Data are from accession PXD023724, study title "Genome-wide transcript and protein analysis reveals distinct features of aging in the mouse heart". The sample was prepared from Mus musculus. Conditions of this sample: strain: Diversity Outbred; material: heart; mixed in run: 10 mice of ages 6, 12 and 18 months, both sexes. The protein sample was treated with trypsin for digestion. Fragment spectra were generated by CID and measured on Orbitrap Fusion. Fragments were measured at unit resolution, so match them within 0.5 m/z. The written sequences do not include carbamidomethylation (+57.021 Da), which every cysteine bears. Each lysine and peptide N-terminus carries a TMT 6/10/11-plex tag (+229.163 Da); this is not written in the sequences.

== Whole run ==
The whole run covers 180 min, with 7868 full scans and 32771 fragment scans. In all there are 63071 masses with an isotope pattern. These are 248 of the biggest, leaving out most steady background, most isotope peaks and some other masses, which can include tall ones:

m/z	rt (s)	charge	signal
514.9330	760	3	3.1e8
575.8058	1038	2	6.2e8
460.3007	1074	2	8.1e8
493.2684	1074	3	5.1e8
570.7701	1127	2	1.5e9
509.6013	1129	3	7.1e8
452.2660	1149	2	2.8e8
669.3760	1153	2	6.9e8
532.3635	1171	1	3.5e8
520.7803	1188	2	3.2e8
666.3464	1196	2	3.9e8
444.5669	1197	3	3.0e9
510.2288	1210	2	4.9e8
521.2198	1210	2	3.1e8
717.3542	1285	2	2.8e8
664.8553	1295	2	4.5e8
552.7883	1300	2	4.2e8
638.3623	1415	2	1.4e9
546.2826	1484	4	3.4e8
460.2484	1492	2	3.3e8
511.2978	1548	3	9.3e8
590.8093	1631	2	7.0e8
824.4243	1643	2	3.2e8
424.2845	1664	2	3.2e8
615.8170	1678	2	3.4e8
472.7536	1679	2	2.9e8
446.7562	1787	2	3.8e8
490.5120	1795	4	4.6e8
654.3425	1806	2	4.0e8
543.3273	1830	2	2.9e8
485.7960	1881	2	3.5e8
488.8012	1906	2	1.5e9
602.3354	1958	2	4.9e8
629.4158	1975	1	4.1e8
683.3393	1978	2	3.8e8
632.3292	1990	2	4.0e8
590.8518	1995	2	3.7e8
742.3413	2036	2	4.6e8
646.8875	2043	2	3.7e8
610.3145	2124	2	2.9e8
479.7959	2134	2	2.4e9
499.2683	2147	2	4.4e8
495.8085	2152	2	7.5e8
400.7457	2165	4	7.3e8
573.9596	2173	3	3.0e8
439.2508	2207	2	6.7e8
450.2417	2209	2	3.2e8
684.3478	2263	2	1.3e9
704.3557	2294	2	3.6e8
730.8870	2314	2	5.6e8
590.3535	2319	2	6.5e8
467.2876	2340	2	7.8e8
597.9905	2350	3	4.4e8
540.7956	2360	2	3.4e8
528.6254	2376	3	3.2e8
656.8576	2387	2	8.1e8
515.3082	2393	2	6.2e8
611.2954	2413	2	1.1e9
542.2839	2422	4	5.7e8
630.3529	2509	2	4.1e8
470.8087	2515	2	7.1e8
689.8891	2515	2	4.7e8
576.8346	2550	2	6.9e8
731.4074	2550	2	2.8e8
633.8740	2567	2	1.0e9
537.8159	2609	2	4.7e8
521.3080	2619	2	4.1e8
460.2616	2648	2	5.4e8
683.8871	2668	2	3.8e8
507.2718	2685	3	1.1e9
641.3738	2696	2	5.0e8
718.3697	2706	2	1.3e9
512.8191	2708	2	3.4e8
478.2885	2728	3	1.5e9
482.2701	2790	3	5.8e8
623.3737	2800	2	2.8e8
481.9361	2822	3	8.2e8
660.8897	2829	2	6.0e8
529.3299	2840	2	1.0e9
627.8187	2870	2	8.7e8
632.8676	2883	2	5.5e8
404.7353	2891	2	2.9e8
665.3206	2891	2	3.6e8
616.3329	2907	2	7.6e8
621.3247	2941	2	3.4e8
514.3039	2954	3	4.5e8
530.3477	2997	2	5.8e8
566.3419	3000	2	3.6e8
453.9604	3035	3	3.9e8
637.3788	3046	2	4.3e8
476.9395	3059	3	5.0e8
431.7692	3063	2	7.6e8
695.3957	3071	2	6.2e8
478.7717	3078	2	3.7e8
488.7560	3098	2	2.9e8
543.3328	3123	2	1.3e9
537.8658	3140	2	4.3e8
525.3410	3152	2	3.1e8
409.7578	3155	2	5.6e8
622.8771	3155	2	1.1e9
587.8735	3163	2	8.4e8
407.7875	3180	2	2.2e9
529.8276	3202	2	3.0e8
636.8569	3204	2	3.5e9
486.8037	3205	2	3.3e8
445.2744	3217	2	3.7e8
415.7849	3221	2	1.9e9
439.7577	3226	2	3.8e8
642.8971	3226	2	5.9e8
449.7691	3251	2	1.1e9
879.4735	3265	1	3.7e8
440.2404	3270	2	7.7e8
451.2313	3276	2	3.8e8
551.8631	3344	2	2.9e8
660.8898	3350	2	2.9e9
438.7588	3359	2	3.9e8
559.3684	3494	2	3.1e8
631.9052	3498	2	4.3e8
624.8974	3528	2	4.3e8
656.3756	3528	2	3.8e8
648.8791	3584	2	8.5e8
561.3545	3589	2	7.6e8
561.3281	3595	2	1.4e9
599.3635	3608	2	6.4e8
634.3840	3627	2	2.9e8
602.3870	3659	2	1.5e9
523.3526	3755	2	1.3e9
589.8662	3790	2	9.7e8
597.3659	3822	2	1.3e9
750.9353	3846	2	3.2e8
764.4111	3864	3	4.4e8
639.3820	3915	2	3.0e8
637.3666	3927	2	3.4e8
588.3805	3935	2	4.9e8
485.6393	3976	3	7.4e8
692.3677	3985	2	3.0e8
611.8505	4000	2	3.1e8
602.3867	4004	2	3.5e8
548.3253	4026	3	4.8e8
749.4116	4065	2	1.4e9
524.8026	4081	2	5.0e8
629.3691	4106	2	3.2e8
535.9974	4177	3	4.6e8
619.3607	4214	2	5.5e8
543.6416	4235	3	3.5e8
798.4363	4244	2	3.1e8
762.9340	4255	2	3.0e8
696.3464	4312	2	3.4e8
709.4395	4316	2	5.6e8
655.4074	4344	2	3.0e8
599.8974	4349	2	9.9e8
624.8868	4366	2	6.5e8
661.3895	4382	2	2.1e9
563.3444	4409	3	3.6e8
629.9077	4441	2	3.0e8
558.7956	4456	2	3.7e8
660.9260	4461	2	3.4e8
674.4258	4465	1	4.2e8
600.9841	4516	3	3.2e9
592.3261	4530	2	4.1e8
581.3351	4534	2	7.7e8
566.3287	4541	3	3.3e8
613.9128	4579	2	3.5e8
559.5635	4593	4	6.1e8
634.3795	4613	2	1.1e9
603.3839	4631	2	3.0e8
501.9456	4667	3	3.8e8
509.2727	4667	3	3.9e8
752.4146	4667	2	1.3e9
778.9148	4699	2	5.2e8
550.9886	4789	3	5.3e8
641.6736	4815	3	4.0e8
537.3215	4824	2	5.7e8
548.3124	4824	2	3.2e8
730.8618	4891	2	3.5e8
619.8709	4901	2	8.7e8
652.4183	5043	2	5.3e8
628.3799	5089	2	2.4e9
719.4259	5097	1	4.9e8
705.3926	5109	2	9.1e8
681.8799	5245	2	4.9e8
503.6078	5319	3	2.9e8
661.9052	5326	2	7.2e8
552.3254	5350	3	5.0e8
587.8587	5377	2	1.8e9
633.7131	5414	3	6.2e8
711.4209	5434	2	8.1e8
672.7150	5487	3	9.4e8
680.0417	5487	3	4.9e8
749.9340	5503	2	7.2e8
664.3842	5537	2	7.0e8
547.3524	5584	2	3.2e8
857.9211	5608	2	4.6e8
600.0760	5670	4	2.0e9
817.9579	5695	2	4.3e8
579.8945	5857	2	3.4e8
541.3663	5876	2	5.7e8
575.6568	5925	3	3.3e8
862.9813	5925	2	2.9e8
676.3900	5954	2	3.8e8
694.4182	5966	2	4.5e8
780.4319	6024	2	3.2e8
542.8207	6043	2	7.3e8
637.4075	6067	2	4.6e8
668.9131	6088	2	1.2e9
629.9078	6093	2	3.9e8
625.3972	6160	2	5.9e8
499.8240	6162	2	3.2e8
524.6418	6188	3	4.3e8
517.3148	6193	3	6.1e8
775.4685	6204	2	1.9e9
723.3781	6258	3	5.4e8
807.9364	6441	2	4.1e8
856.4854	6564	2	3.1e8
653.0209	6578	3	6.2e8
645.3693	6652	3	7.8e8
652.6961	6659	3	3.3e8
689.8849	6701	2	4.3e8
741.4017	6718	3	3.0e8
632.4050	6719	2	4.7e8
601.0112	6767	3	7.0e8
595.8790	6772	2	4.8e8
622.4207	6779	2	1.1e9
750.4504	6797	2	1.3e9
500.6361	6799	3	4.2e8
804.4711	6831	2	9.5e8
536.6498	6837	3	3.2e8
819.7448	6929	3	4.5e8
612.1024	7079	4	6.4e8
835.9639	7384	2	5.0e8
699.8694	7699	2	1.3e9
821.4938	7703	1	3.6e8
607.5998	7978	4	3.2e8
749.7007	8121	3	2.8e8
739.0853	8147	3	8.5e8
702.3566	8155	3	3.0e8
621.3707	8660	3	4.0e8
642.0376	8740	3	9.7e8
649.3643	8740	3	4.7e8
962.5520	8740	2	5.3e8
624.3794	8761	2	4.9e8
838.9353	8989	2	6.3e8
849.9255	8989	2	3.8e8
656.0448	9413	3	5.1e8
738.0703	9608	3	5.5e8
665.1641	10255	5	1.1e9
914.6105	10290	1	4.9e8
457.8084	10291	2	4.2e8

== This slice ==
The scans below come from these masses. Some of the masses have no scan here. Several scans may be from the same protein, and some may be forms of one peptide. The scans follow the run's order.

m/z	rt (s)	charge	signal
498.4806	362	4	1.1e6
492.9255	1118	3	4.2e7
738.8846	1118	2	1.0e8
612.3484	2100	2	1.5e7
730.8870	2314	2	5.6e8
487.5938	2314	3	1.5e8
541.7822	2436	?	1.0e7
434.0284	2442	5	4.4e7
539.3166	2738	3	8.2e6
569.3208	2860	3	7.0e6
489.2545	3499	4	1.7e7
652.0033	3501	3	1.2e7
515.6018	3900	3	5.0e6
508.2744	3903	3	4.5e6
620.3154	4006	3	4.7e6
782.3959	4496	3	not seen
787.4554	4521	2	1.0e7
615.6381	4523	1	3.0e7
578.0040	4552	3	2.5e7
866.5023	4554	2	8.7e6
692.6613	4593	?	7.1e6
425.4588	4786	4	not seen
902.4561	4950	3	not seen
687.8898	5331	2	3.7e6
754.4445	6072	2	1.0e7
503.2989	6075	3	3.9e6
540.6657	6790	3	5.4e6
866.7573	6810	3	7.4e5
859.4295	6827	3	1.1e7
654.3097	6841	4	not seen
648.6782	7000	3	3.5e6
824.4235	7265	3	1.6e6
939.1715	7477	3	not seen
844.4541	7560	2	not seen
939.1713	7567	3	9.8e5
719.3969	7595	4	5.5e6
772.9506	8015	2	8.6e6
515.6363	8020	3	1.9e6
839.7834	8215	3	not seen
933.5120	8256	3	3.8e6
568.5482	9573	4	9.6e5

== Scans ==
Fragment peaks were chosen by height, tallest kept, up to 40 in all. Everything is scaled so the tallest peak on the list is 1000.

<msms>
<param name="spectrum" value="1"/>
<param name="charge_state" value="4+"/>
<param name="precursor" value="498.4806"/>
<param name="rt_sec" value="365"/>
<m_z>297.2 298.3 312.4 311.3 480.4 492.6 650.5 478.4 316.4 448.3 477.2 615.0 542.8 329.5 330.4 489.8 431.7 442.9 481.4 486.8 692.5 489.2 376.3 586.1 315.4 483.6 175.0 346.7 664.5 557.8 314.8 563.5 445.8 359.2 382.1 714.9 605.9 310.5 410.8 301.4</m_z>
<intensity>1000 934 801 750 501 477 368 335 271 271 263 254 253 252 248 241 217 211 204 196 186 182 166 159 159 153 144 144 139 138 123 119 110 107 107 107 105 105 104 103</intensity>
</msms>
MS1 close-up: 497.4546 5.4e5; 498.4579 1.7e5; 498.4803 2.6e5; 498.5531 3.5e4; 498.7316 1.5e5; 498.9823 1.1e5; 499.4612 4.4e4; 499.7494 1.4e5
Identified fragments: y1+ 175.0 | y7++ 442.9 | y8++ 478.4 | y9++ 542.8 | y10++ 586.1 | y11++ 615.0 | y12++ 650.5 | y13++ 714.9 | b2+ 448.3 | b3+ 563.5
Proposed peptides:
1. M(+15.99)ADEAGSEAHREGETR: 99%

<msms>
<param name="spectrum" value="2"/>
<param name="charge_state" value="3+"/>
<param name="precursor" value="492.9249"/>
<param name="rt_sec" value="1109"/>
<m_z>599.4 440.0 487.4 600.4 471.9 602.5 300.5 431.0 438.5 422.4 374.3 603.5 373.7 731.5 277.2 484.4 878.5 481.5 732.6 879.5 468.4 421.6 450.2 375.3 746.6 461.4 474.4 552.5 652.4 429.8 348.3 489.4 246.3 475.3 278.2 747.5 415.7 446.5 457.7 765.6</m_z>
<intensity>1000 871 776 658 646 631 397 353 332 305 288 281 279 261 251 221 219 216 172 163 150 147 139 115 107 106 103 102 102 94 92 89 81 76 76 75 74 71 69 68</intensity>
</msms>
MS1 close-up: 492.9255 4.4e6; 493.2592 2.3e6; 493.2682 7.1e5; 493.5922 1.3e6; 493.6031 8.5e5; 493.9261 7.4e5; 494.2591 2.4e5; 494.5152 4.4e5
Identified fragments: y2+ 246.3 | y3+ 374.3 | y5+ 599.4 | y5++ 300.5 | y6+ 746.6 | y6++ 373.7 | y7++ 438.5 | b3+ 489.4 | b4+ 602.5 | b5+ 731.5 | b6+ 878.5 | b6++ 440.0 | b8++ 552.5 | y4-H2O+ 484.4 | b6-H2O++ 431.0 | a3+ 461.4 | b4+ iso1 603.5
Proposed peptides:
1. ASTIEM(+15.99)PQQAR: 99%

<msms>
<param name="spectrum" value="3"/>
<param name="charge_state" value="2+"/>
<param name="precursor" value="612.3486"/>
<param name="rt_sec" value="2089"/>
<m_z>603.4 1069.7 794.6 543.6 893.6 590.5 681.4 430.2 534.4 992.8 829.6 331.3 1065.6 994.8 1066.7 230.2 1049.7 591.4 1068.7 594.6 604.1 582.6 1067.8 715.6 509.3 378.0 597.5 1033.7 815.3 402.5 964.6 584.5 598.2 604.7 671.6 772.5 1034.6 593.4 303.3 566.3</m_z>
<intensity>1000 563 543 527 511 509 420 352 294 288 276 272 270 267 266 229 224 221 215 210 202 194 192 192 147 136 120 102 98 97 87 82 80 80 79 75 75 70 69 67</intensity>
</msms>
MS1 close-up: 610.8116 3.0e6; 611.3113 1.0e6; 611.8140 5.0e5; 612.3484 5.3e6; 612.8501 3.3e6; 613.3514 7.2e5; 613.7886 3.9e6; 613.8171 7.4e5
Identified fragments: y5+ 509.3 | y7+ 681.4 | y8+ 794.6 | y9+ 893.6 | b1+ 331.3 | b2+ 430.2 | b3+ 543.6 | b5+ 715.6 | b6+ 772.5 | b7+ 829.6 | b8+ 992.8 | b9+ 1049.7 | y6-NH3+ 593.4 | a1+ 303.3 | a2+ 402.5 | a8+ 964.6 | precursor-H2O++ 603.4
Proposed peptides:
1. TVIATGGYGR: 99%

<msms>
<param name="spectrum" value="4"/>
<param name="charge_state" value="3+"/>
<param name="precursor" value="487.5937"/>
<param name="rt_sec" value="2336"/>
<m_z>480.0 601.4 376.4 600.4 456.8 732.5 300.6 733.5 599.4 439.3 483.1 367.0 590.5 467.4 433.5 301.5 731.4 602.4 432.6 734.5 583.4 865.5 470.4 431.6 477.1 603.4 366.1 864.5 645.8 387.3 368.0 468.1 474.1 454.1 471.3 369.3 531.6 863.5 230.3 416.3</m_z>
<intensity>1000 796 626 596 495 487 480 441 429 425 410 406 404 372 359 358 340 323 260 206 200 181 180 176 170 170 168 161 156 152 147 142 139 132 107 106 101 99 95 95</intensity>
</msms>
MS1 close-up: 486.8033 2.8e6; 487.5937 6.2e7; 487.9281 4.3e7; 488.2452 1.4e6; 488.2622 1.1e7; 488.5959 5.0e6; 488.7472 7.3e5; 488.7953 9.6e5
Relative to scan 2, the neutral mass is about 15.99 Da lighter. Shared peaks include scan 2's b5+, y5+ and y5++.
Identified fragments: y5+ 599.4 | y5++ 300.6 | b5+ 731.4 | y6++ or b5++ 366.1
Proposed peptides:
1. ASTIEMPQQAR: 90%

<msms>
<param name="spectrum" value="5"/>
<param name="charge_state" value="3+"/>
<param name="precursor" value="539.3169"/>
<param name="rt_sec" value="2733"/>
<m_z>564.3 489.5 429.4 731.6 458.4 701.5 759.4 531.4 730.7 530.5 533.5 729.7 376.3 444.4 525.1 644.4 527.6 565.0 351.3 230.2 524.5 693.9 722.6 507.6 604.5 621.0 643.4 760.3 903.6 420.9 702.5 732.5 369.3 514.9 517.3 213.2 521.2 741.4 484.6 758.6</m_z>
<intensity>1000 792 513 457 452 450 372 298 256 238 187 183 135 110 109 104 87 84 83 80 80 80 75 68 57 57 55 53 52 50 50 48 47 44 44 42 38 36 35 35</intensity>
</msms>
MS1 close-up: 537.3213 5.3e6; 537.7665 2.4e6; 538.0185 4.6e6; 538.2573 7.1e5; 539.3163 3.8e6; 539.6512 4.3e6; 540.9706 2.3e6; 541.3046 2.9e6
Identified fragments: y1+ 376.3 | y2+ 489.5 | y3+ 604.5 | y4+ 701.5 | y4++ 351.3 | y5++ 429.4 | y9++ 643.4 | b3+ 531.4 | b4+ 644.4 | b5+ 759.4 | b6++ 458.4 | b8++ 564.3 | b9++ 621.0 | b5-H2O+ 741.4 | precursor-H2O+++ 533.5 | y4+ iso1 702.5 | b5+ iso1 760.3
Proposed peptides:
1. TAELDRPDIK: 99%

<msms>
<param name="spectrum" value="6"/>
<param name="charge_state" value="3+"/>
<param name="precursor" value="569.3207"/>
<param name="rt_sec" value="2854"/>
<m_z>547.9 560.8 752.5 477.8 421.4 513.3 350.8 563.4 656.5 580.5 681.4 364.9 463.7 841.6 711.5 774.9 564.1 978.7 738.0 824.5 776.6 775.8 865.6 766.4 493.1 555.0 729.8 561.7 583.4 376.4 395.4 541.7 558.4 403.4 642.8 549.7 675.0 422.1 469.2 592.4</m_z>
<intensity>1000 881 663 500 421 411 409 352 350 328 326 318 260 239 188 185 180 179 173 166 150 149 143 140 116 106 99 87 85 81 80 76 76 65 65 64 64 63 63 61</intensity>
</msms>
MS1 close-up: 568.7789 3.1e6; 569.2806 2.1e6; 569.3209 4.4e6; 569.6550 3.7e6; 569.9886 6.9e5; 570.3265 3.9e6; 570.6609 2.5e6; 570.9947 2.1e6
Identified fragments: y3+ 395.4 | y5+ 580.5 | y6+ 681.4 | y7+ 752.5 | y8+ 865.6 | y9+ 978.7 | b4++ 364.9 | b5+ 841.6 | b5++ 421.4 | b6++ 477.8 | b7++ 513.3 | b8++ 564.1 | b9++ 592.4 | b10++ 656.5 | b11++ 738.0 | b12++ 766.4 | b4-NH3+ 711.5 | b5-NH3+ 824.5 | b6-H2O++ 469.2 | b9-H2O++ 583.4
Proposed peptides:
1. RVNELIATGQYGR: 99%

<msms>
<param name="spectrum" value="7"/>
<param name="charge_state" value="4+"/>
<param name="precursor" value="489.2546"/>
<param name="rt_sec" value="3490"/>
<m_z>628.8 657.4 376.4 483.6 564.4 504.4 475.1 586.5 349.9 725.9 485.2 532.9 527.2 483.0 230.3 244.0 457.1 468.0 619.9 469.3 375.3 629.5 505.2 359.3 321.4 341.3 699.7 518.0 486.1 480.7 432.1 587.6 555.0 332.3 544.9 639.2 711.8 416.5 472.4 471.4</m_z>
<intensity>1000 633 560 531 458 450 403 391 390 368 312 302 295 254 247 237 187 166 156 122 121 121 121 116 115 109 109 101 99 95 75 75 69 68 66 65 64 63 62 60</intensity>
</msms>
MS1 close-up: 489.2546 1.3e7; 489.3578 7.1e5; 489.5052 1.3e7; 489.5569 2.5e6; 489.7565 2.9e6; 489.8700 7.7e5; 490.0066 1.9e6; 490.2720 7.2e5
Identified fragments: y1+ 376.4 | y2+ 504.4 | y3++ 321.4 | y4++ 349.9 | y9+++ 457.1 | y11+++ 532.9 | b1+ 359.3 | b2+ 472.4 | b3+ 586.5 | b4+ 699.7 | b6++ 483.0 | b9++ 657.4 | b10++ 725.9 | y7++ or b7++ 564.4 | precursor-H2O++++ 485.2 | y2+ iso1 505.2 | b3+ iso1 587.6
Proposed peptides:
1. EINLQDYEGHQK + a sodium ion in place of a proton (+21.982 Da) (site open): 90%

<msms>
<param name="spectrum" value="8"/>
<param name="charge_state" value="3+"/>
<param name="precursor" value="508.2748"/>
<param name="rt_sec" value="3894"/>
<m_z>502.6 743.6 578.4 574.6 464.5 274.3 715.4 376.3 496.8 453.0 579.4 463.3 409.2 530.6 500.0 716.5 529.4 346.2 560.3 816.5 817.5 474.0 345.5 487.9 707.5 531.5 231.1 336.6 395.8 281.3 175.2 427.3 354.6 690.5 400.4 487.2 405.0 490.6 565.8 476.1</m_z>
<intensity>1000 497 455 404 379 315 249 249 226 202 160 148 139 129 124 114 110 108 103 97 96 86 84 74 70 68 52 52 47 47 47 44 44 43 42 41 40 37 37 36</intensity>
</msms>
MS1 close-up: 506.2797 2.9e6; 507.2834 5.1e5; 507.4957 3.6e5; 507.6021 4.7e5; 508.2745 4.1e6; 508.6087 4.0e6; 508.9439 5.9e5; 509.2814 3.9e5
Identified fragments: y1+ 376.3 | y2+ 463.3 | y3+ 578.4 | y4+ 707.5 | y5++ 405.0 | b3+ 529.4 | b4+ 715.4 | b5+ 816.5 | b5++ 409.2 | b7++ 530.6 | b8++ 574.6 | y3-H2O+ 560.3 | y4-NH3+ 690.5 | y5-H2O++ 395.8 | b6-H2O++ 464.5 | y4-H2O++ or b1+ 345.5 | precursor-H2O+++ 502.6 | y3+ iso1 579.4 | b4+ iso1 716.5
Proposed peptides:
1. DIAWTEDSK: 99%

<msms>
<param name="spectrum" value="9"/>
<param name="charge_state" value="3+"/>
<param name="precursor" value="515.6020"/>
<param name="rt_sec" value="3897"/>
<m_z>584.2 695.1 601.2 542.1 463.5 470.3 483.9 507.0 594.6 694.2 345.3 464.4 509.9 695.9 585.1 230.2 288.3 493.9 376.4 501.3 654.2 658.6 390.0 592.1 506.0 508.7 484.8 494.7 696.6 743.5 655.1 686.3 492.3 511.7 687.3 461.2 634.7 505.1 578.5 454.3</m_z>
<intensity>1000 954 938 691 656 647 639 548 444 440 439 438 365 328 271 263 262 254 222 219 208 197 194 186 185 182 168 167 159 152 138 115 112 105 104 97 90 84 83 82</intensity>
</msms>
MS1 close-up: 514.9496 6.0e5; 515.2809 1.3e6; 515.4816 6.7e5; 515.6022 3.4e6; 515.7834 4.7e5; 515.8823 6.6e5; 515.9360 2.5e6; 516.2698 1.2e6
Relative to scan 8, this peptide measures about 21.98 Da heavier. Shared peaks include scan 8's y1+, y2+ and y3+. Moved by the same mass, divided by the ion's charge: scan 8's b7++ to 542.1.
Identified fragments: y1+ 376.4 | y2+ 463.5 | y3+ 578.5 | y8++ 601.2 | b1+ 345.3 | b7++ 542.1 | a3+ 501.3 | precursor-H2O+++ 509.9
Proposed peptides:
1. DIAWTEDSK + a sodium ion in place of a proton (+21.982 Da) (site open): 90%

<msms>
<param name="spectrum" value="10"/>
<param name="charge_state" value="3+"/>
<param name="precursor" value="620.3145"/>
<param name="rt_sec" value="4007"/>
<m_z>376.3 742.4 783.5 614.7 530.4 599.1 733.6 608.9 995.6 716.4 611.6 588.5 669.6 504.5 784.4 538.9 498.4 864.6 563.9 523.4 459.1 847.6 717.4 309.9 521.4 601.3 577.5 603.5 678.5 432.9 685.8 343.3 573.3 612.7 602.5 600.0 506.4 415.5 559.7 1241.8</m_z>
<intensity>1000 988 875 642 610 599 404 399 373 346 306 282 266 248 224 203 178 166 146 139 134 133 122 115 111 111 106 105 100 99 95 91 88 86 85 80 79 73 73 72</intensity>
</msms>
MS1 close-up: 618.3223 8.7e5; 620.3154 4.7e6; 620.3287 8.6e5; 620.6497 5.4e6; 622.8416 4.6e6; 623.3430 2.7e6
Identified fragments: y1+ 376.3 | y2+ 504.5 | y3++ 309.9 | y5+ 864.6 | y5++ 432.9 | y7++ 538.9 | b2+ 506.4 | b4+ 783.5 | b6+ 995.6 | b6++ 498.4 | b7++ 563.9 | b8+ 1241.8 | b9++ 678.5 | b10++ 742.4 | y4-NH3+ 716.4 | y5-NH3+ 847.6 | b9-H2O++ or b3+ 669.6 | y4+ or b10-H2O++ 733.6 | precursor-H2O+++ 614.7 | y4-NH3+ iso1 717.4 | b4+ iso1 784.4
Proposed peptides:
1. YLYNPDMDNQK: 99%

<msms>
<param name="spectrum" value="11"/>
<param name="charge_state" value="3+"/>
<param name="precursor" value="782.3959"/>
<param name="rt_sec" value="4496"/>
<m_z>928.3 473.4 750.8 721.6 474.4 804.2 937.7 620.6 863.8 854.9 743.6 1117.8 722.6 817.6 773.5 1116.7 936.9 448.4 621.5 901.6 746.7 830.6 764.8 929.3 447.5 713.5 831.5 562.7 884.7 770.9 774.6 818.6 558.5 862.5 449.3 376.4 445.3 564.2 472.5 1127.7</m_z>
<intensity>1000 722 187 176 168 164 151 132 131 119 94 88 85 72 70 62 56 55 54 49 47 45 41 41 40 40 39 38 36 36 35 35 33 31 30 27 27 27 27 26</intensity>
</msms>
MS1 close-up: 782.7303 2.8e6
Identified fragments: y1+ 376.4 | y2+ 473.4 | y3+ 620.6 | y4+ 721.6 | y5+ 884.7 | b2+ 445.3 | b3+ 558.5 | b5+ 743.6 | b6+ 830.6 | b9+ 1127.7 | b14++ 863.8 | b13-H2O++ 804.2 | b15-H2O++ 928.3 | y2+ iso1 474.4 | y3+ iso1 621.5 | y4+ iso1 722.6
Proposed peptides:
1. SQLGQSPEACSSYTFPK: 99%

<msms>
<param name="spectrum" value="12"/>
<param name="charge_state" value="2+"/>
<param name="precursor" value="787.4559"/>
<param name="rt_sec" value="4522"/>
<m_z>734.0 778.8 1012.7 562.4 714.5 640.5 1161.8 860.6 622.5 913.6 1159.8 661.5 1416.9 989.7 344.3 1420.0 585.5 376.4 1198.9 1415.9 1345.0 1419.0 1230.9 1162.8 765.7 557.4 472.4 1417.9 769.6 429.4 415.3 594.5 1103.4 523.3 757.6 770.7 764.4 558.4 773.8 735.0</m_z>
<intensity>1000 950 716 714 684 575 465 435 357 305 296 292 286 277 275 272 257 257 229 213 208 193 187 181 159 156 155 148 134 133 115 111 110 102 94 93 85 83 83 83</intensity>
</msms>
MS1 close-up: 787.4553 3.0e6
Identified fragments: y1+ 376.4 | y2+ 562.4 | y3+ 661.5 | y5+ 860.6 | y6+ 989.7 | y8+ 1159.8 | y9+ 1230.9 | b1+ 344.3 | b2+ 415.3 | b3+ 472.4 | b4+ 585.5 | b5+ 714.5 | b7+ 913.6 | b8+ 1012.7 | b9+ 1198.9 | a4+ 557.4 | precursor-H2O++ 778.8
Proposed peptides:
1. NAGIEAQVWK: 99%

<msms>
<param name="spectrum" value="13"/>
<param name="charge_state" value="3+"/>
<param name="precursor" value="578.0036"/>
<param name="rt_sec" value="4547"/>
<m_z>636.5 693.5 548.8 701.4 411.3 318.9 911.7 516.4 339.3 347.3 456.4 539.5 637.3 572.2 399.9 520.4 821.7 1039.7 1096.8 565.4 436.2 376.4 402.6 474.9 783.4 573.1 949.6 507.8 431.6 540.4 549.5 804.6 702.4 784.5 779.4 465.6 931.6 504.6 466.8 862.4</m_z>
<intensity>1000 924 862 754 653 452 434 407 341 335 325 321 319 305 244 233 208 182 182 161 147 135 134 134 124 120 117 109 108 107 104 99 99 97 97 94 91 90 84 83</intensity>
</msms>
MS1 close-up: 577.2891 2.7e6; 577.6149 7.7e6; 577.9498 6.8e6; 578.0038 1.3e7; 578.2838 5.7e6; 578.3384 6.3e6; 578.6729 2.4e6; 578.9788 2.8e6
Identified fragments: y1+ 376.4 | y2+ 539.5 | y3+ 636.5 | y3++ 318.9 | y4+ 693.5 | y4++ 347.3 | y5+ 821.7 | y5++ 411.3 | y7++ 516.4 | b5+ 701.4 | b6++ 399.9 | b7+ 911.7 | b7++ 456.4 | b8+ 1039.7 | b8++ 520.4 | b9+ 1096.8 | b9++ 548.8 | y5-NH3+ 804.6 | precursor-H2O+++ 572.2 | y2+ iso1 540.4 | y3+ iso1 637.3 | b5+ iso1 702.4
Proposed peptides:
1. SLAAEPIQGPYK: 99%

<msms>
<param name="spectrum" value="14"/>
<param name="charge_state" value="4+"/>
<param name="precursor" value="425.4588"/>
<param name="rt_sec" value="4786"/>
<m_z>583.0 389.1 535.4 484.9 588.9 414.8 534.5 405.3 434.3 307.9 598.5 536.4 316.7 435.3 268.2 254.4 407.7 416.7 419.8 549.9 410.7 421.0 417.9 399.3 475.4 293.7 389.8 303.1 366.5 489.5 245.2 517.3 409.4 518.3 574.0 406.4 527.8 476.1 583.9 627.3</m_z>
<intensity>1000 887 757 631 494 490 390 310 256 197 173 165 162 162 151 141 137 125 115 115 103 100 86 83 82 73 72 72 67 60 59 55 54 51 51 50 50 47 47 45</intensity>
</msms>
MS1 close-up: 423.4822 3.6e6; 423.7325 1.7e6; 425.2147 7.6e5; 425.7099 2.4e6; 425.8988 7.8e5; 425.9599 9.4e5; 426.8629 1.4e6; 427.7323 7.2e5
Identified fragments: y3+ 405.3 | y8++ 484.9 | y9++ 534.5 | y10++ 583.0 | b2+ 434.3 | b3+ 535.4 | b8++ 549.9 | b9++ 598.5 | b3-H2O+ 517.3 | b3+ iso1 536.4
Proposed peptides:
1. GFTPVVDDPVTER with a calcium ion in place of two protons (+37.947 Da); the site is not settled: 90%

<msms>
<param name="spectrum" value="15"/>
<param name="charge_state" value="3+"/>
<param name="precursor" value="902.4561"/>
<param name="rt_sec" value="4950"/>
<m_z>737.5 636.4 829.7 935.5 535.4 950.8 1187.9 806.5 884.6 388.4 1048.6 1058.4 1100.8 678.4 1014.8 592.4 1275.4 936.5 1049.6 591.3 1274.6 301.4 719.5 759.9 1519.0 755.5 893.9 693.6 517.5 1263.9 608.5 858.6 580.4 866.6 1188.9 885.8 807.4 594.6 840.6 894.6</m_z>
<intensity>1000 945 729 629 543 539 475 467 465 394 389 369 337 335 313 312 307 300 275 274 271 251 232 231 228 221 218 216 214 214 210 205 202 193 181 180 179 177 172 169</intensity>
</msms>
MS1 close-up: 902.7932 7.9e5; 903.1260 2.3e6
Identified fragments: y5+ 591.3 | y6+ 678.4 | y7+ 806.5 | y8+ 935.5 | y9+ 1048.6 | y14++ 759.9 | b8+ 1100.8 | b9++ 594.6 | b14++ 829.7 | b16++ 950.8 | b17++ 1014.8 | b18++ 1058.4 | y16-H2O++ 858.6 | b9+ or y22++ 1187.9 | y7+ iso1 807.4 | y8+ iso1 936.5 | y9+ iso1 1049.6
Proposed peptides:
1. TARPFGIQSPGTSQIEQSPMMGR: 90%

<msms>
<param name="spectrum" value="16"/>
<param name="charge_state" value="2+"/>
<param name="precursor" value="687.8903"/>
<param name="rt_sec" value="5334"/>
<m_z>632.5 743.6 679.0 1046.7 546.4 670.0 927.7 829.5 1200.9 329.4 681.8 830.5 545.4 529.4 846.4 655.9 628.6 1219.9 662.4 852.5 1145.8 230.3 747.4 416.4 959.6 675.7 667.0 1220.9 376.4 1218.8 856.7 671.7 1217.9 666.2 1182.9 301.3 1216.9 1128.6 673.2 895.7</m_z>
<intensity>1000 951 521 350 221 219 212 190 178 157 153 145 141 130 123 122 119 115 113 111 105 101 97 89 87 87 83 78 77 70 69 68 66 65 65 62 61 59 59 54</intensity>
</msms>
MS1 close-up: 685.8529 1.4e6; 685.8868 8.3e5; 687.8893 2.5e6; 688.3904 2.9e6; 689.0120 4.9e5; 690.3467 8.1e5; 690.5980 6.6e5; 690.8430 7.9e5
Identified fragments: y6+ 632.5 | y7+ 747.4 | y8+ 846.4 | y9+ 959.6 | y10+ 1046.7 | b1+ 329.4 | b2+ 416.4 | b3+ 529.4 | b4+ 628.6 | b5+ 743.6 | b6+ 856.7 | b7+ 927.7 | b10+ 1200.9 | y8-NH3+ 829.5 | b10-H2O+ 1182.9 | a1+ 301.3 | precursor-H2O++ 679.0
Proposed peptides:
1. VSLVDLAGSER: 99%

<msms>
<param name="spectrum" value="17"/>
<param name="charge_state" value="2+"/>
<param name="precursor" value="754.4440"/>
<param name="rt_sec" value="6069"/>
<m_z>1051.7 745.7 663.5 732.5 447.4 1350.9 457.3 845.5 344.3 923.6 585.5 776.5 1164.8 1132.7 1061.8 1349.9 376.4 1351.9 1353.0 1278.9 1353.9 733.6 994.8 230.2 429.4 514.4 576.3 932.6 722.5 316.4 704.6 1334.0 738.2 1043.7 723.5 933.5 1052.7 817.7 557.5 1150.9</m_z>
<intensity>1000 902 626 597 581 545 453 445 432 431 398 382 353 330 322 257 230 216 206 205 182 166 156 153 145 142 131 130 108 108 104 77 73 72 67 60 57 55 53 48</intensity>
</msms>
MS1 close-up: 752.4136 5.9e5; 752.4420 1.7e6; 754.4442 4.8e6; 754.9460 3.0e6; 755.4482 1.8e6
Identified fragments: y1+ 376.4 | y2+ 447.4 | y3+ 576.3 | y4+ 663.5 | y5+ 776.5 | y6+ 923.6 | y7+ 994.8 | y8+ 1051.7 | y9+ 1164.8 | b1+ 344.3 | b2+ 457.3 | b3+ 514.4 | b4+ 585.5 | b5+ 732.5 | b6+ 845.5 | b7+ 932.6 | b8+ 1061.8 | b9+ 1132.7 | b8-H2O+ 1043.7 | a1+ 316.4 | a4+ 557.5 | a5+ 704.6 | a6+ 817.7 | a2+ or y2-H2O+ 429.4 | precursor-H2O++ 745.7 | b5+ iso1 733.6 | b7+ iso1 933.5 | y8+ iso1 1052.7
Proposed peptides:
1. NIGAFISEAK: 99%

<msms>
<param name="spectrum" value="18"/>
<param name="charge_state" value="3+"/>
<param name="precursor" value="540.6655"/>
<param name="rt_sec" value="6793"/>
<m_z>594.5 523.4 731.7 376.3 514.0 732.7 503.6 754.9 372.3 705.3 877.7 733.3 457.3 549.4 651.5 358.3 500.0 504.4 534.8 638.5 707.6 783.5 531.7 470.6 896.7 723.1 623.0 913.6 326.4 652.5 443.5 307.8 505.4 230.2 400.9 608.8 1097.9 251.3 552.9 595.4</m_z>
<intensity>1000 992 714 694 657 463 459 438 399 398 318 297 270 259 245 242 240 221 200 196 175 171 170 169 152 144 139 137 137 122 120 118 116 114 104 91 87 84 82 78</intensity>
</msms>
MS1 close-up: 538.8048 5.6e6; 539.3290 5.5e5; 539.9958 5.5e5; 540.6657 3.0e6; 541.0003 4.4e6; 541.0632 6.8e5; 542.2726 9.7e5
Identified fragments: y1+ 376.3 | y2+ 523.4 | y3+ 594.5 | y4+ 707.6 | y6+ 877.7 | y9++ 638.5 | b2++ 251.3 | b3++ 307.8 | b4++ 372.3 | b5++ 400.9 | b6+ 913.6 | b6++ 457.3 | b7++ 514.0 | b8+ 1097.9 | b8++ 549.4 | b9++ 623.0 | y1-H2O+ 358.3 | b5-NH3+ 783.5 | precursor-H2O+++ 534.8 | y3+ iso1 595.4
Proposed peptides:
1. DRLEGLLAFK: 99%

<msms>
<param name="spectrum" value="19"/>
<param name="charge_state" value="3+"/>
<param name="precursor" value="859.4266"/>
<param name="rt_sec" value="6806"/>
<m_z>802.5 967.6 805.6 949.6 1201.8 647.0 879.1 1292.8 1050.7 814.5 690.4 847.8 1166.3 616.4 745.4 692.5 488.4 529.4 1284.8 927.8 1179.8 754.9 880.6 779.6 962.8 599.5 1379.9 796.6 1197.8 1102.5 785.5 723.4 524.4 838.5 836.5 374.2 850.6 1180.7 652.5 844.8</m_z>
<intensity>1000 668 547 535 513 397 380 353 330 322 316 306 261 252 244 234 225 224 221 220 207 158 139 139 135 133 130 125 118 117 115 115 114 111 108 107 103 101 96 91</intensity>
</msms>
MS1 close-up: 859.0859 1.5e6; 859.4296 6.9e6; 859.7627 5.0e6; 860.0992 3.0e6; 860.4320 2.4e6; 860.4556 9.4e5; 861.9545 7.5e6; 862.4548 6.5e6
Identified fragments: y3+ 374.2 | y4+ 488.4 | y5+ 616.4 | y6+ 745.4 | y7+ 802.5 | y8+ 949.6 | y9+ 1050.7 | y10+ 1197.8 | y10++ 599.5 | y11+ 1284.8 | y14++ 805.6 | b3+ 529.4 | b4+ 692.5 | b5+ 779.6 | b6+ 880.6 | b7+ 967.6 | b9+ 1179.8 | b10+ 1292.8 | b10++ 647.0 | b11+ 1379.9 | b11++ 690.4 | b13++ 814.5 | b19++ 1166.3 | b20++ 1201.8 | y7-NH3+ 785.5 | y14-H2O++ 796.6 | b12-H2O++ 754.9 | b14-H2O++ 879.1 | b9+ iso1 1180.7
Proposed peptides:
1. TVVYSTSPDISFTFGEQNQAR: 99%

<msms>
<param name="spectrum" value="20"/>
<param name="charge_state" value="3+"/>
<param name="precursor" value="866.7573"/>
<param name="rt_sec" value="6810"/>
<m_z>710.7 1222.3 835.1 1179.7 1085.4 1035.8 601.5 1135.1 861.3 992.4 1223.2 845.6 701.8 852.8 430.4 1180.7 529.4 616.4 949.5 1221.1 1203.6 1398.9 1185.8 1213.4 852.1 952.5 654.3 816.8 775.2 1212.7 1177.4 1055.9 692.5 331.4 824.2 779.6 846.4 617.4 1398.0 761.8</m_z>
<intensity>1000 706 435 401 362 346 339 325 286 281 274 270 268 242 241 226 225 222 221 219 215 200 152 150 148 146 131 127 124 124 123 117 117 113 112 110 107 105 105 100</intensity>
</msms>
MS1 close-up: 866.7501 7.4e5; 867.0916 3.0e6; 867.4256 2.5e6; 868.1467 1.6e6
Identified fragments: -
Proposed peptides: no confident match

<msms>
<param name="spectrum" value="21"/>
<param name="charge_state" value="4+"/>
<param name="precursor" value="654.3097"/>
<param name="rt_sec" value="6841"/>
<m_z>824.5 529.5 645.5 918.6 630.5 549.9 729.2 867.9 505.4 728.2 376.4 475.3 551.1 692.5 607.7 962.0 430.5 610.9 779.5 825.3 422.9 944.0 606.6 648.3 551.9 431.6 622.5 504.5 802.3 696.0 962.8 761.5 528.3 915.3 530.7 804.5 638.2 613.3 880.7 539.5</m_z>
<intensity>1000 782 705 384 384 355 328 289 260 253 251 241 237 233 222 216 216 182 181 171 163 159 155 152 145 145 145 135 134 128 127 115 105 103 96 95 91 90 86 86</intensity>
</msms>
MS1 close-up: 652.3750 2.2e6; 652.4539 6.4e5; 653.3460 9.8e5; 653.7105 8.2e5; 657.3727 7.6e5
Identified fragments: y14++ 824.5 | y15++ 867.9 | y16++ 918.6 | y17++ 962.0 | b2+ 430.5 | b3+ 529.5 | b4+ 692.5 | b5+ 779.5 | b6+ 880.7 | b5-H2O+ 761.5 | b3+ iso1 530.7
Proposed peptides:
1. TVVYSTSPDISFTFGEQNQAR with a calcium ion in place of two protons (+37.947 Da) (unlocalised): 40%

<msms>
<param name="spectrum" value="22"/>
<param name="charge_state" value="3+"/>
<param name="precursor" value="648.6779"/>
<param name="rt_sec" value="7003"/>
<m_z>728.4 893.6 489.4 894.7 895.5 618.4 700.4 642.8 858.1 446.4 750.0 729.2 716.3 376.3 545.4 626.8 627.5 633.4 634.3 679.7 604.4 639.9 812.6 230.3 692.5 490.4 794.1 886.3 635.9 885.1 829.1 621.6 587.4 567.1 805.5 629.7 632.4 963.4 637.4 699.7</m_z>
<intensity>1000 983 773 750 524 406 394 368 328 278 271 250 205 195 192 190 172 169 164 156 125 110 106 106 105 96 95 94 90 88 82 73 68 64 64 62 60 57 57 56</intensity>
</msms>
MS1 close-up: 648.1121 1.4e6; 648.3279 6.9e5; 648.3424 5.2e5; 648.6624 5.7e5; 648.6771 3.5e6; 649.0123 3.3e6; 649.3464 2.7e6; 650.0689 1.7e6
Identified fragments: y1+ 376.3 | y2+ 489.4 | y8++ 567.1 | y11++ 700.4 | y12++ 750.0 | b2+ 446.4 | b3+ 545.4 | b5+ 699.7 | b6+ 812.6 | b12++ 728.4 | y13-H2O++ 805.5 | precursor-H2O+++ 642.8 | y2+ iso1 490.4
Proposed peptides:
1. SEVPGIFCAGADLK plus a sodium ion in place of a proton (+21.982 Da), site not determined: 90%

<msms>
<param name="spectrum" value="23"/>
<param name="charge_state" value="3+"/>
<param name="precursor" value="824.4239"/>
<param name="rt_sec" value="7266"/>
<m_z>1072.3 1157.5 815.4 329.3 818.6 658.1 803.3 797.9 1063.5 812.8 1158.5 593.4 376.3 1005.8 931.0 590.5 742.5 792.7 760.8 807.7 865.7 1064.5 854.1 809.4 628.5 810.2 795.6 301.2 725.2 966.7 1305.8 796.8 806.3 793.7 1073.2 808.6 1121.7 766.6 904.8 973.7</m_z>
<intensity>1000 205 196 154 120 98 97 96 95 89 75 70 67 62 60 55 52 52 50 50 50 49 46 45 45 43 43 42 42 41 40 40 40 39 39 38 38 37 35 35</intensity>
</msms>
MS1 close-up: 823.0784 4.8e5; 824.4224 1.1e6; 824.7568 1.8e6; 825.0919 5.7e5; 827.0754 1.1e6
Identified fragments: y1+ 376.3 | y10++ 658.1 | y14++ 865.7 | y16++ 966.7 | y18++ 1072.3 | b1+ 329.3 | b5+ 742.5 | b9+ 1157.5 | b12++ 760.8 | b14++ 854.1 | y13-H2O++ 812.8 | b13-H2O++ 795.6 | a1+ 301.2 | precursor-H2O+++ 818.6 | b9+ iso1 1158.5
Proposed peptides:
1. VPNAMSVNDEVLSVTACGK, carrying a sodium ion in place of a proton (+21.982 Da) at an undetermined site: 40%

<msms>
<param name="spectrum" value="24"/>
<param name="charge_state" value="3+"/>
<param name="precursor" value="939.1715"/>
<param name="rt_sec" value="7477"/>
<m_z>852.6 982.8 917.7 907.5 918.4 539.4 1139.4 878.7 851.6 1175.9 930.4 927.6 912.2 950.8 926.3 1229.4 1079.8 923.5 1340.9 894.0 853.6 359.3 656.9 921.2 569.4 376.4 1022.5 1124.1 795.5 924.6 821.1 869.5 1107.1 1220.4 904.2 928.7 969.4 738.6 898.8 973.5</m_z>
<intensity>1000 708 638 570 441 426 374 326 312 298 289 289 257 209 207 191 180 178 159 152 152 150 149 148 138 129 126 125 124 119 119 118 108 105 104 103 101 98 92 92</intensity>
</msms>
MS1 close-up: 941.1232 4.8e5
Identified fragments: y1+ 376.4 | y2+ 539.4 | y5+ 852.6 | y8+ 1079.8 | y10+ 1340.9 | y12++ 821.1 | y14++ 921.2 | y18++ 1124.1 | y20++ 1229.4 | b1+ 359.3 | b3+ 569.4 | b6+ 878.7 | b9+ 1175.9 | b10++ 656.9 | b12++ 795.5 | b15++ 926.3 | b16++ 982.8 | b19++ 1139.4 | y14-H2O++ 912.2 | b11++ or y4-NH3+ 738.6 | y7+ or b17-H2O++ 1022.5 | y5+ iso1 853.6
Proposed peptides:
1. EPIPVLPTVHYNM(+15.99)GGIPTN(+0.98)YK: 95%

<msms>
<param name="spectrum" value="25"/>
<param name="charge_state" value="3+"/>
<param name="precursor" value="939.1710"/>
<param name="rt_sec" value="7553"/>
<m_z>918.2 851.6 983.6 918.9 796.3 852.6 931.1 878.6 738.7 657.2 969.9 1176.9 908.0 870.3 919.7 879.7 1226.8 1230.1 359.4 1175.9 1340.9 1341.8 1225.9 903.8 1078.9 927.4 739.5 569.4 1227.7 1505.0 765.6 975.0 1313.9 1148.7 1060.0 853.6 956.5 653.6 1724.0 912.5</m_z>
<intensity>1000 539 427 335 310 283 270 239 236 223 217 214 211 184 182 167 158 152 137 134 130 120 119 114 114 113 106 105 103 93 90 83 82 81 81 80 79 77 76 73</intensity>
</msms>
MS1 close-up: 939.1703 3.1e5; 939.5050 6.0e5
Same precursor as scan 24. A modification may sit on another residue here, which would move the fragments between the two sites. Shared peaks include that scan's b1+, b3+, b6+, b9+, b10++ and y10+.
Identified fragments: y3+ 653.6 | y5+ 851.6 | y8+ 1078.9 | y9+ 1225.9 | y10+ 1340.9 | y15++ 969.9 | b1+ 359.4 | b3+ 569.4 | b5+ 765.6 | b6+ 878.6 | b9+ 1175.9 | b10++ 657.2 | b11++ 738.7 | b12++ 796.3 | y5+ iso1 852.6 | b6+ iso1 879.7 | y10+ iso1 1341.8
Proposed peptides:
1. EPIPVLPTVHYN(+0.98)M(+15.99)GGIPTNYK: 80%

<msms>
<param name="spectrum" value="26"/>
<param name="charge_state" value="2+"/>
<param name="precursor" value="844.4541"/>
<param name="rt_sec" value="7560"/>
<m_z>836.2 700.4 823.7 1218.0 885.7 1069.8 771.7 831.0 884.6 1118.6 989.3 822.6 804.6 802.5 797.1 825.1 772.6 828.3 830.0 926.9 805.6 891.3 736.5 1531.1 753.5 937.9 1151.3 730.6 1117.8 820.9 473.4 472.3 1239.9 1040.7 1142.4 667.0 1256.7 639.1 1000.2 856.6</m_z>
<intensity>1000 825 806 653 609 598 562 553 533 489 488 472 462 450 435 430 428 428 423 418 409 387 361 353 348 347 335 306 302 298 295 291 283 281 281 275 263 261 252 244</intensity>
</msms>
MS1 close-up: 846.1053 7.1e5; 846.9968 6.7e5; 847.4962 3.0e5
Identified fragments: y6+ 804.6 | y9+ 1117.8 | b2+ 472.3 | b4+ 700.4 | b5+ 771.7 | b6+ 884.6 | b5-H2O+ 753.5 | a6+ 856.6
Proposed peptides:
1. LEVEALPLQMCR: 90%

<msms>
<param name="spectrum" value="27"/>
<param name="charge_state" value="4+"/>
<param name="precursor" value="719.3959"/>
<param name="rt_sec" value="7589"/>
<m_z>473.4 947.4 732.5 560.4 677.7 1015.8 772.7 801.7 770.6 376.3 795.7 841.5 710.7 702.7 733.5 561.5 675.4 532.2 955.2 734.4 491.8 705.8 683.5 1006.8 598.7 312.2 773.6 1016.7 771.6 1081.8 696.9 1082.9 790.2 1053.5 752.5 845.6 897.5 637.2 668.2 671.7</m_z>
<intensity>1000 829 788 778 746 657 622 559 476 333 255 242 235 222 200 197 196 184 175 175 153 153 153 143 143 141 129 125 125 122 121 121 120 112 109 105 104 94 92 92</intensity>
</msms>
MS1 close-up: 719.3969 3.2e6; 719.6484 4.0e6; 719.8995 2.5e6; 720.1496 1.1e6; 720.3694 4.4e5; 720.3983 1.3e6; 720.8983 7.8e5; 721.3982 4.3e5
Identified fragments: y1+ 376.3 | y2+ 473.4 | y3+ 560.4 | y4+ 675.4 | y5+ 732.5 | y6+ 845.6 | y7++ 491.8 | y13++ 897.5 | y14++ 955.2 | y14+++ 637.2 | y16+++ 702.7 | b5+ 683.5 | b6+ 770.6 | b9+ 1081.8 | b15++ 947.4 | b16++ 1015.8 | b16+++ 677.7 | b19+++ 772.7 | b20+++ 801.7 | b6-H2O+ 752.5 | b16-H2O++ 1006.8 | y3+ iso1 561.5 | y5+ iso1 733.5 | b6+ iso1 771.6
Proposed peptides:
1. VALIGSPVDLTYRYDHLGDSPK: 99%

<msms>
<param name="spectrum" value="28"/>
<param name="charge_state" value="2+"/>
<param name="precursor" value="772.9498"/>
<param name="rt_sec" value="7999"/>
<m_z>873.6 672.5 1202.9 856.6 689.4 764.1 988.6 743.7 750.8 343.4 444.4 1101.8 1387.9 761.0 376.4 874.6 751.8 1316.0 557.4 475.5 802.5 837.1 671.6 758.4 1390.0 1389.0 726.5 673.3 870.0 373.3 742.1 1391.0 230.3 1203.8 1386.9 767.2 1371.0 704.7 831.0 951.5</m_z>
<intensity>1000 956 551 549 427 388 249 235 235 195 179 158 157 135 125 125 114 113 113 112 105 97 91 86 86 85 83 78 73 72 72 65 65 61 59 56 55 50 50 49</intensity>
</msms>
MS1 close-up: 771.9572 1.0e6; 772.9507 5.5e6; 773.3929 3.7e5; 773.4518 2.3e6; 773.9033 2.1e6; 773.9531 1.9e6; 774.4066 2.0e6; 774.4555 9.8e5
Identified fragments: y6+ 689.4 | y7+ 802.5 | y8+ 873.6 | y9+ 988.6 | y10+ 1101.8 | y11+ 1202.9 | b1+ 343.4 | b2+ 444.4 | b3+ 557.4 | b4+ 672.5 | b5+ 743.7 | b6+ 856.6 | b11+ 1371.0 | b5-NH3+ 726.5 | precursor-H2O++ 764.1 | y8+ iso1 874.6 | y11+ iso1 1203.8
Proposed peptides:
1. LTIDALPFQAAR: 99%

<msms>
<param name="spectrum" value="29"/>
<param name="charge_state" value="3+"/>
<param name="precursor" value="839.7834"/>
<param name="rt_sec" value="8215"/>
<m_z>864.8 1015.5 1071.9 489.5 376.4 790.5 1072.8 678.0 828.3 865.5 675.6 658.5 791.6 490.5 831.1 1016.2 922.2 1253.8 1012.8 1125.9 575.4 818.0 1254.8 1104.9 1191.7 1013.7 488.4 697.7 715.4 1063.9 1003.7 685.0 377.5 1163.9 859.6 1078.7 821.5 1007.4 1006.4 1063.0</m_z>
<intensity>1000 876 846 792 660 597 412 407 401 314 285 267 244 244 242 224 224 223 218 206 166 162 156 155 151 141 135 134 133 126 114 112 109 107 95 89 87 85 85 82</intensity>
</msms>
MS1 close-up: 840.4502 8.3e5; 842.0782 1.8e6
Identified fragments: y1+ 376.4 | y2+ 489.5 | y3+ 675.6 | y4+ 790.5 | y6+ 1003.7 | b4+ 658.5 | b7+ 1012.8 | b8+ 1125.9 | b9+ 1253.8 | b10++ 678.0 | b13++ 864.8 | b14++ 922.2 | b15++ 1015.5 | b16++ 1071.9 | y1+ iso1 377.5 | y2+ iso1 490.5 | y4+ iso1 791.6 | b7+ iso1 1013.7 | b9+ iso1 1254.8
Proposed peptides:
1. VITDPEQLQTCNVDWLK: 99%

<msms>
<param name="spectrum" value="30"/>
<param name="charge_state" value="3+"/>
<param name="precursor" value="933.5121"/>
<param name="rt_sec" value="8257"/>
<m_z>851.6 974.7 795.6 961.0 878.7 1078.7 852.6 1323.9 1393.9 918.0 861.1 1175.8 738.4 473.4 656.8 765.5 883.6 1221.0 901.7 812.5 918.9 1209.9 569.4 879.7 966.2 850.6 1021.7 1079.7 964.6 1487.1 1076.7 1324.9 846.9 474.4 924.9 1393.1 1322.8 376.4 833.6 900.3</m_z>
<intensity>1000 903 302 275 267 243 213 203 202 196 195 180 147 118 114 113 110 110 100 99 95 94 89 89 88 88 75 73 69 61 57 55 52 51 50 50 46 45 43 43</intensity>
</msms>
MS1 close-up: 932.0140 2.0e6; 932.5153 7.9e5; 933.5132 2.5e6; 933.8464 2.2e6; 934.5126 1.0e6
Against scan 24, the neutral mass is about 16.98 Da lighter. Recurring here: scan 24's b3+, b6+, b9+, b10++, b12++ and y1+. Shifted by that mass, divided by the ion's charge: scan 24's b15++ to 918.0, b16++ to 974.7, y10+ to 1323.9, y12++ to 812.5, y20++ to 1221.0.
Identified fragments: y1+ 376.4 | y5+ 851.6 | y6+ 964.6 | y7+ 1021.7 | y8+ 1078.7 | y9+ 1209.9 | y10+ 1323.9 | y12++ 812.5 | y15++ 961.0 | y20++ 1221.0 | b3+ 569.4 | b5+ 765.5 | b6+ 878.7 | b8+ 1076.7 | b9+ 1175.8 | b10++ 656.8 | b12++ 795.6 | b13++ 861.1 | b15++ 918.0 | b16++ 974.7 | y5-H2O+ 833.6 | a6+ 850.6 | b11++ or y18-H2O+++ 738.4 | y5+ iso1 852.6 | b6+ iso1 879.7 | y8+ iso1 1079.7 | y10+ iso1 1324.9
Proposed peptides:
1. EPIPVLPTVHYNMGGIPTNYK: 99%

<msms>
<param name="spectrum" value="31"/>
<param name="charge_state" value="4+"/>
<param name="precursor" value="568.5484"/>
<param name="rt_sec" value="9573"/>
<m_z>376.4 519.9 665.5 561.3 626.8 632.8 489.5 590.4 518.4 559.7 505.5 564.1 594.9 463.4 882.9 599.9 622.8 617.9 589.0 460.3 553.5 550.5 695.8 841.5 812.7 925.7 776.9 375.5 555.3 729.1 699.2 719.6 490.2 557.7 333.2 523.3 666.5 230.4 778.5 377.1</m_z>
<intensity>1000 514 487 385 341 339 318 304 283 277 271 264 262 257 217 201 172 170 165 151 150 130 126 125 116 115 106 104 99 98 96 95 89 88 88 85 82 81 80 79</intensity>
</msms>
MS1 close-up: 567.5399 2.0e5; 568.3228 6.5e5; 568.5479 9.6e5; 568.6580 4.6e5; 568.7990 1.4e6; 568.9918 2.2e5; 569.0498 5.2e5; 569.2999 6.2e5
Identified fragments: y1+ 376.4 | y2+ 489.5 | y3+ 590.4 | y4+ 719.6 | y10++ 729.1 | b2+ 460.3 | b11++ 776.9 | b13-H2O++ 882.9
Proposed peptides:
1. TELNQTVQELEETLK and a calcium ion in place of two protons (+37.947 Da), position not fixed by the fragments: 40%

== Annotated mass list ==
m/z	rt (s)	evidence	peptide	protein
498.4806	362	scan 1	M(+15.99)ADEAGSEAHREGETR	Fga
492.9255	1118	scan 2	ASTIEM(+15.99)PQQAR	Pln
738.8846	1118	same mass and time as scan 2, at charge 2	ASTIEM(+15.99)PQQAR	Pln
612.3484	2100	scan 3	TVIATGGYGR	Sdha
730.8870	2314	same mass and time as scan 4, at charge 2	ASTIEMPQQAR	Pln
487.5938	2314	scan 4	ASTIEMPQQAR	Pln
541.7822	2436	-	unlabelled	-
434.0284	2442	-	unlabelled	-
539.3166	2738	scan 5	TAELDRPDIK	Nebl
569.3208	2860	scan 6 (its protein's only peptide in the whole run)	RVNELIATGQYGR	Mrpl21 (rests on one peptide)
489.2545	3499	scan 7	EINLQDYEGHQK, carrying a sodium ion in place of a proton (+21.982 Da) at an undetermined site	Fga
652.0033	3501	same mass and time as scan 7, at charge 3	EINLQDYEGHQK and a sodium ion in place of a proton (+21.982 Da), position not fixed by the fragments	Fga
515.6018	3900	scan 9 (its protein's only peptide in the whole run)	DIAWTEDSK with a sodium ion in place of a proton (+21.982 Da); the site is not settled	Wdr1 (rests on one peptide)
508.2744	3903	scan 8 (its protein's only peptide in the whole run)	DIAWTEDSK	Wdr1 (rests on one peptide)
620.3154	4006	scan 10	YLYNPDMDNQK	Art3
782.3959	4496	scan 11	SQLGQSPEACSSYTFPK	Eci2
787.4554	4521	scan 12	NAGIEAQVWK	Synpo
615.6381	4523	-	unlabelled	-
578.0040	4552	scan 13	SLAAEPIQGPYK	Mug1 (or a close relative)
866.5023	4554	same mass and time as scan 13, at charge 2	SLAAEPIQGPYK	Mug1 (or a close relative)
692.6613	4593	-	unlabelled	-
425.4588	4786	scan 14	GFTPVVDDPVTER + a calcium ion in place of two protons (+37.947 Da) (site open)	Nebl
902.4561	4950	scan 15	TARPFGIQSPGTSQIEQSPMMGR	Synpo
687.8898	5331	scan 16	VSLVDLAGSER	Kif13a
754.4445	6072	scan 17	NIGAFISEAK	Nebl
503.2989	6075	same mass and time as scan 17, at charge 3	NIGAFISEAK	Nebl
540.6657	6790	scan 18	DRLEGLLAFK	Auh
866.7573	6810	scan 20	unlabelled	-
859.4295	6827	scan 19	TVVYSTSPDISFTFGEQNQAR	Art3
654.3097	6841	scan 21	TVVYSTSPDISFTFGEQNQAR + a calcium ion in place of two protons (+37.947 Da) (site open) (only a guess)	Art3, if the peptide is right
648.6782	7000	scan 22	SEVPGIFCAGADLK plus a sodium ion in place of a proton (+21.982 Da), site not determined	Auh
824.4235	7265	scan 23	VPNAMSVNDEVLSVTACGK and a sodium ion in place of a proton (+21.982 Da), position not fixed by the fragments (only a guess)	Mug1, if the peptide is right
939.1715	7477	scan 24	EPIPVLPTVHYNM(+15.99)GGIPTN(+0.98)YK	Sdha
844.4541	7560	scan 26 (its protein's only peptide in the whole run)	LEVEALPLQMCR	Obsl1 (rests on one peptide)
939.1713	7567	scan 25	EPIPVLPTVHYN(+0.98)M(+15.99)GGIPTNYK (uncertain)	Sdha, if the peptide is right
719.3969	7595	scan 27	VALIGSPVDLTYRYDHLGDSPK	Ndufs1
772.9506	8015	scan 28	LTIDALPFQAAR	Nrap
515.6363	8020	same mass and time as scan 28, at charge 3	LTIDALPFQAAR	Nrap
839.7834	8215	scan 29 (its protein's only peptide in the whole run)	VITDPEQLQTCNVDWLK	D2hgdh (rests on one peptide)
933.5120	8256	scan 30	EPIPVLPTVHYNMGGIPTNYK	Sdha
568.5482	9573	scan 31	TELNQTVQELEETLK with a calcium ion in place of two protons (+37.947 Da); the site is not settled (only a guess)	Homer1, if the peptide is right

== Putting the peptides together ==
- Scans 1 and 7: 2 peptides of Fibrinogen alpha chain (Fga, E9PV24). These scans cover residues 192-203 and 525-540 of its 789 residues.
- Scans 3, 24 and 30: 2 peptides of Succinate dehydrogenase [ubiquinone] flavoprotein subunit, mitochondrial (Sdha, Q8K2B3). These scans cover residues 252-261 and 398-418 of its 664 residues. Scan 25 may belong here too.
- Scans 5, 14 and 17: 3 peptides of Nebulette (Nebl, B7ZCI2). These scans cover residues 79-88, 174-183 and 796-808 of its 1014 residues.
- Scans 10 and 19: 2 peptides of Ecto-ADP-ribosyltransferase 3 (Art3, Q8R2G4). These scans cover residues 159-179 and 277-287 of its 371 residues. Scan 21 may belong here too.
- Scans 12 and 15: 2 peptides of Synaptopodin (Synpo, Q8CC35). These scans cover residues 471-493 and 914-923 of its 929 residues.
- Scans 18 and 22: 2 peptides of Methylglutaconyl-CoA hydratase, mitochondrial (Auh, Q9JLZ3). These scans cover residues 106-119 and 295-304 of its 314 residues.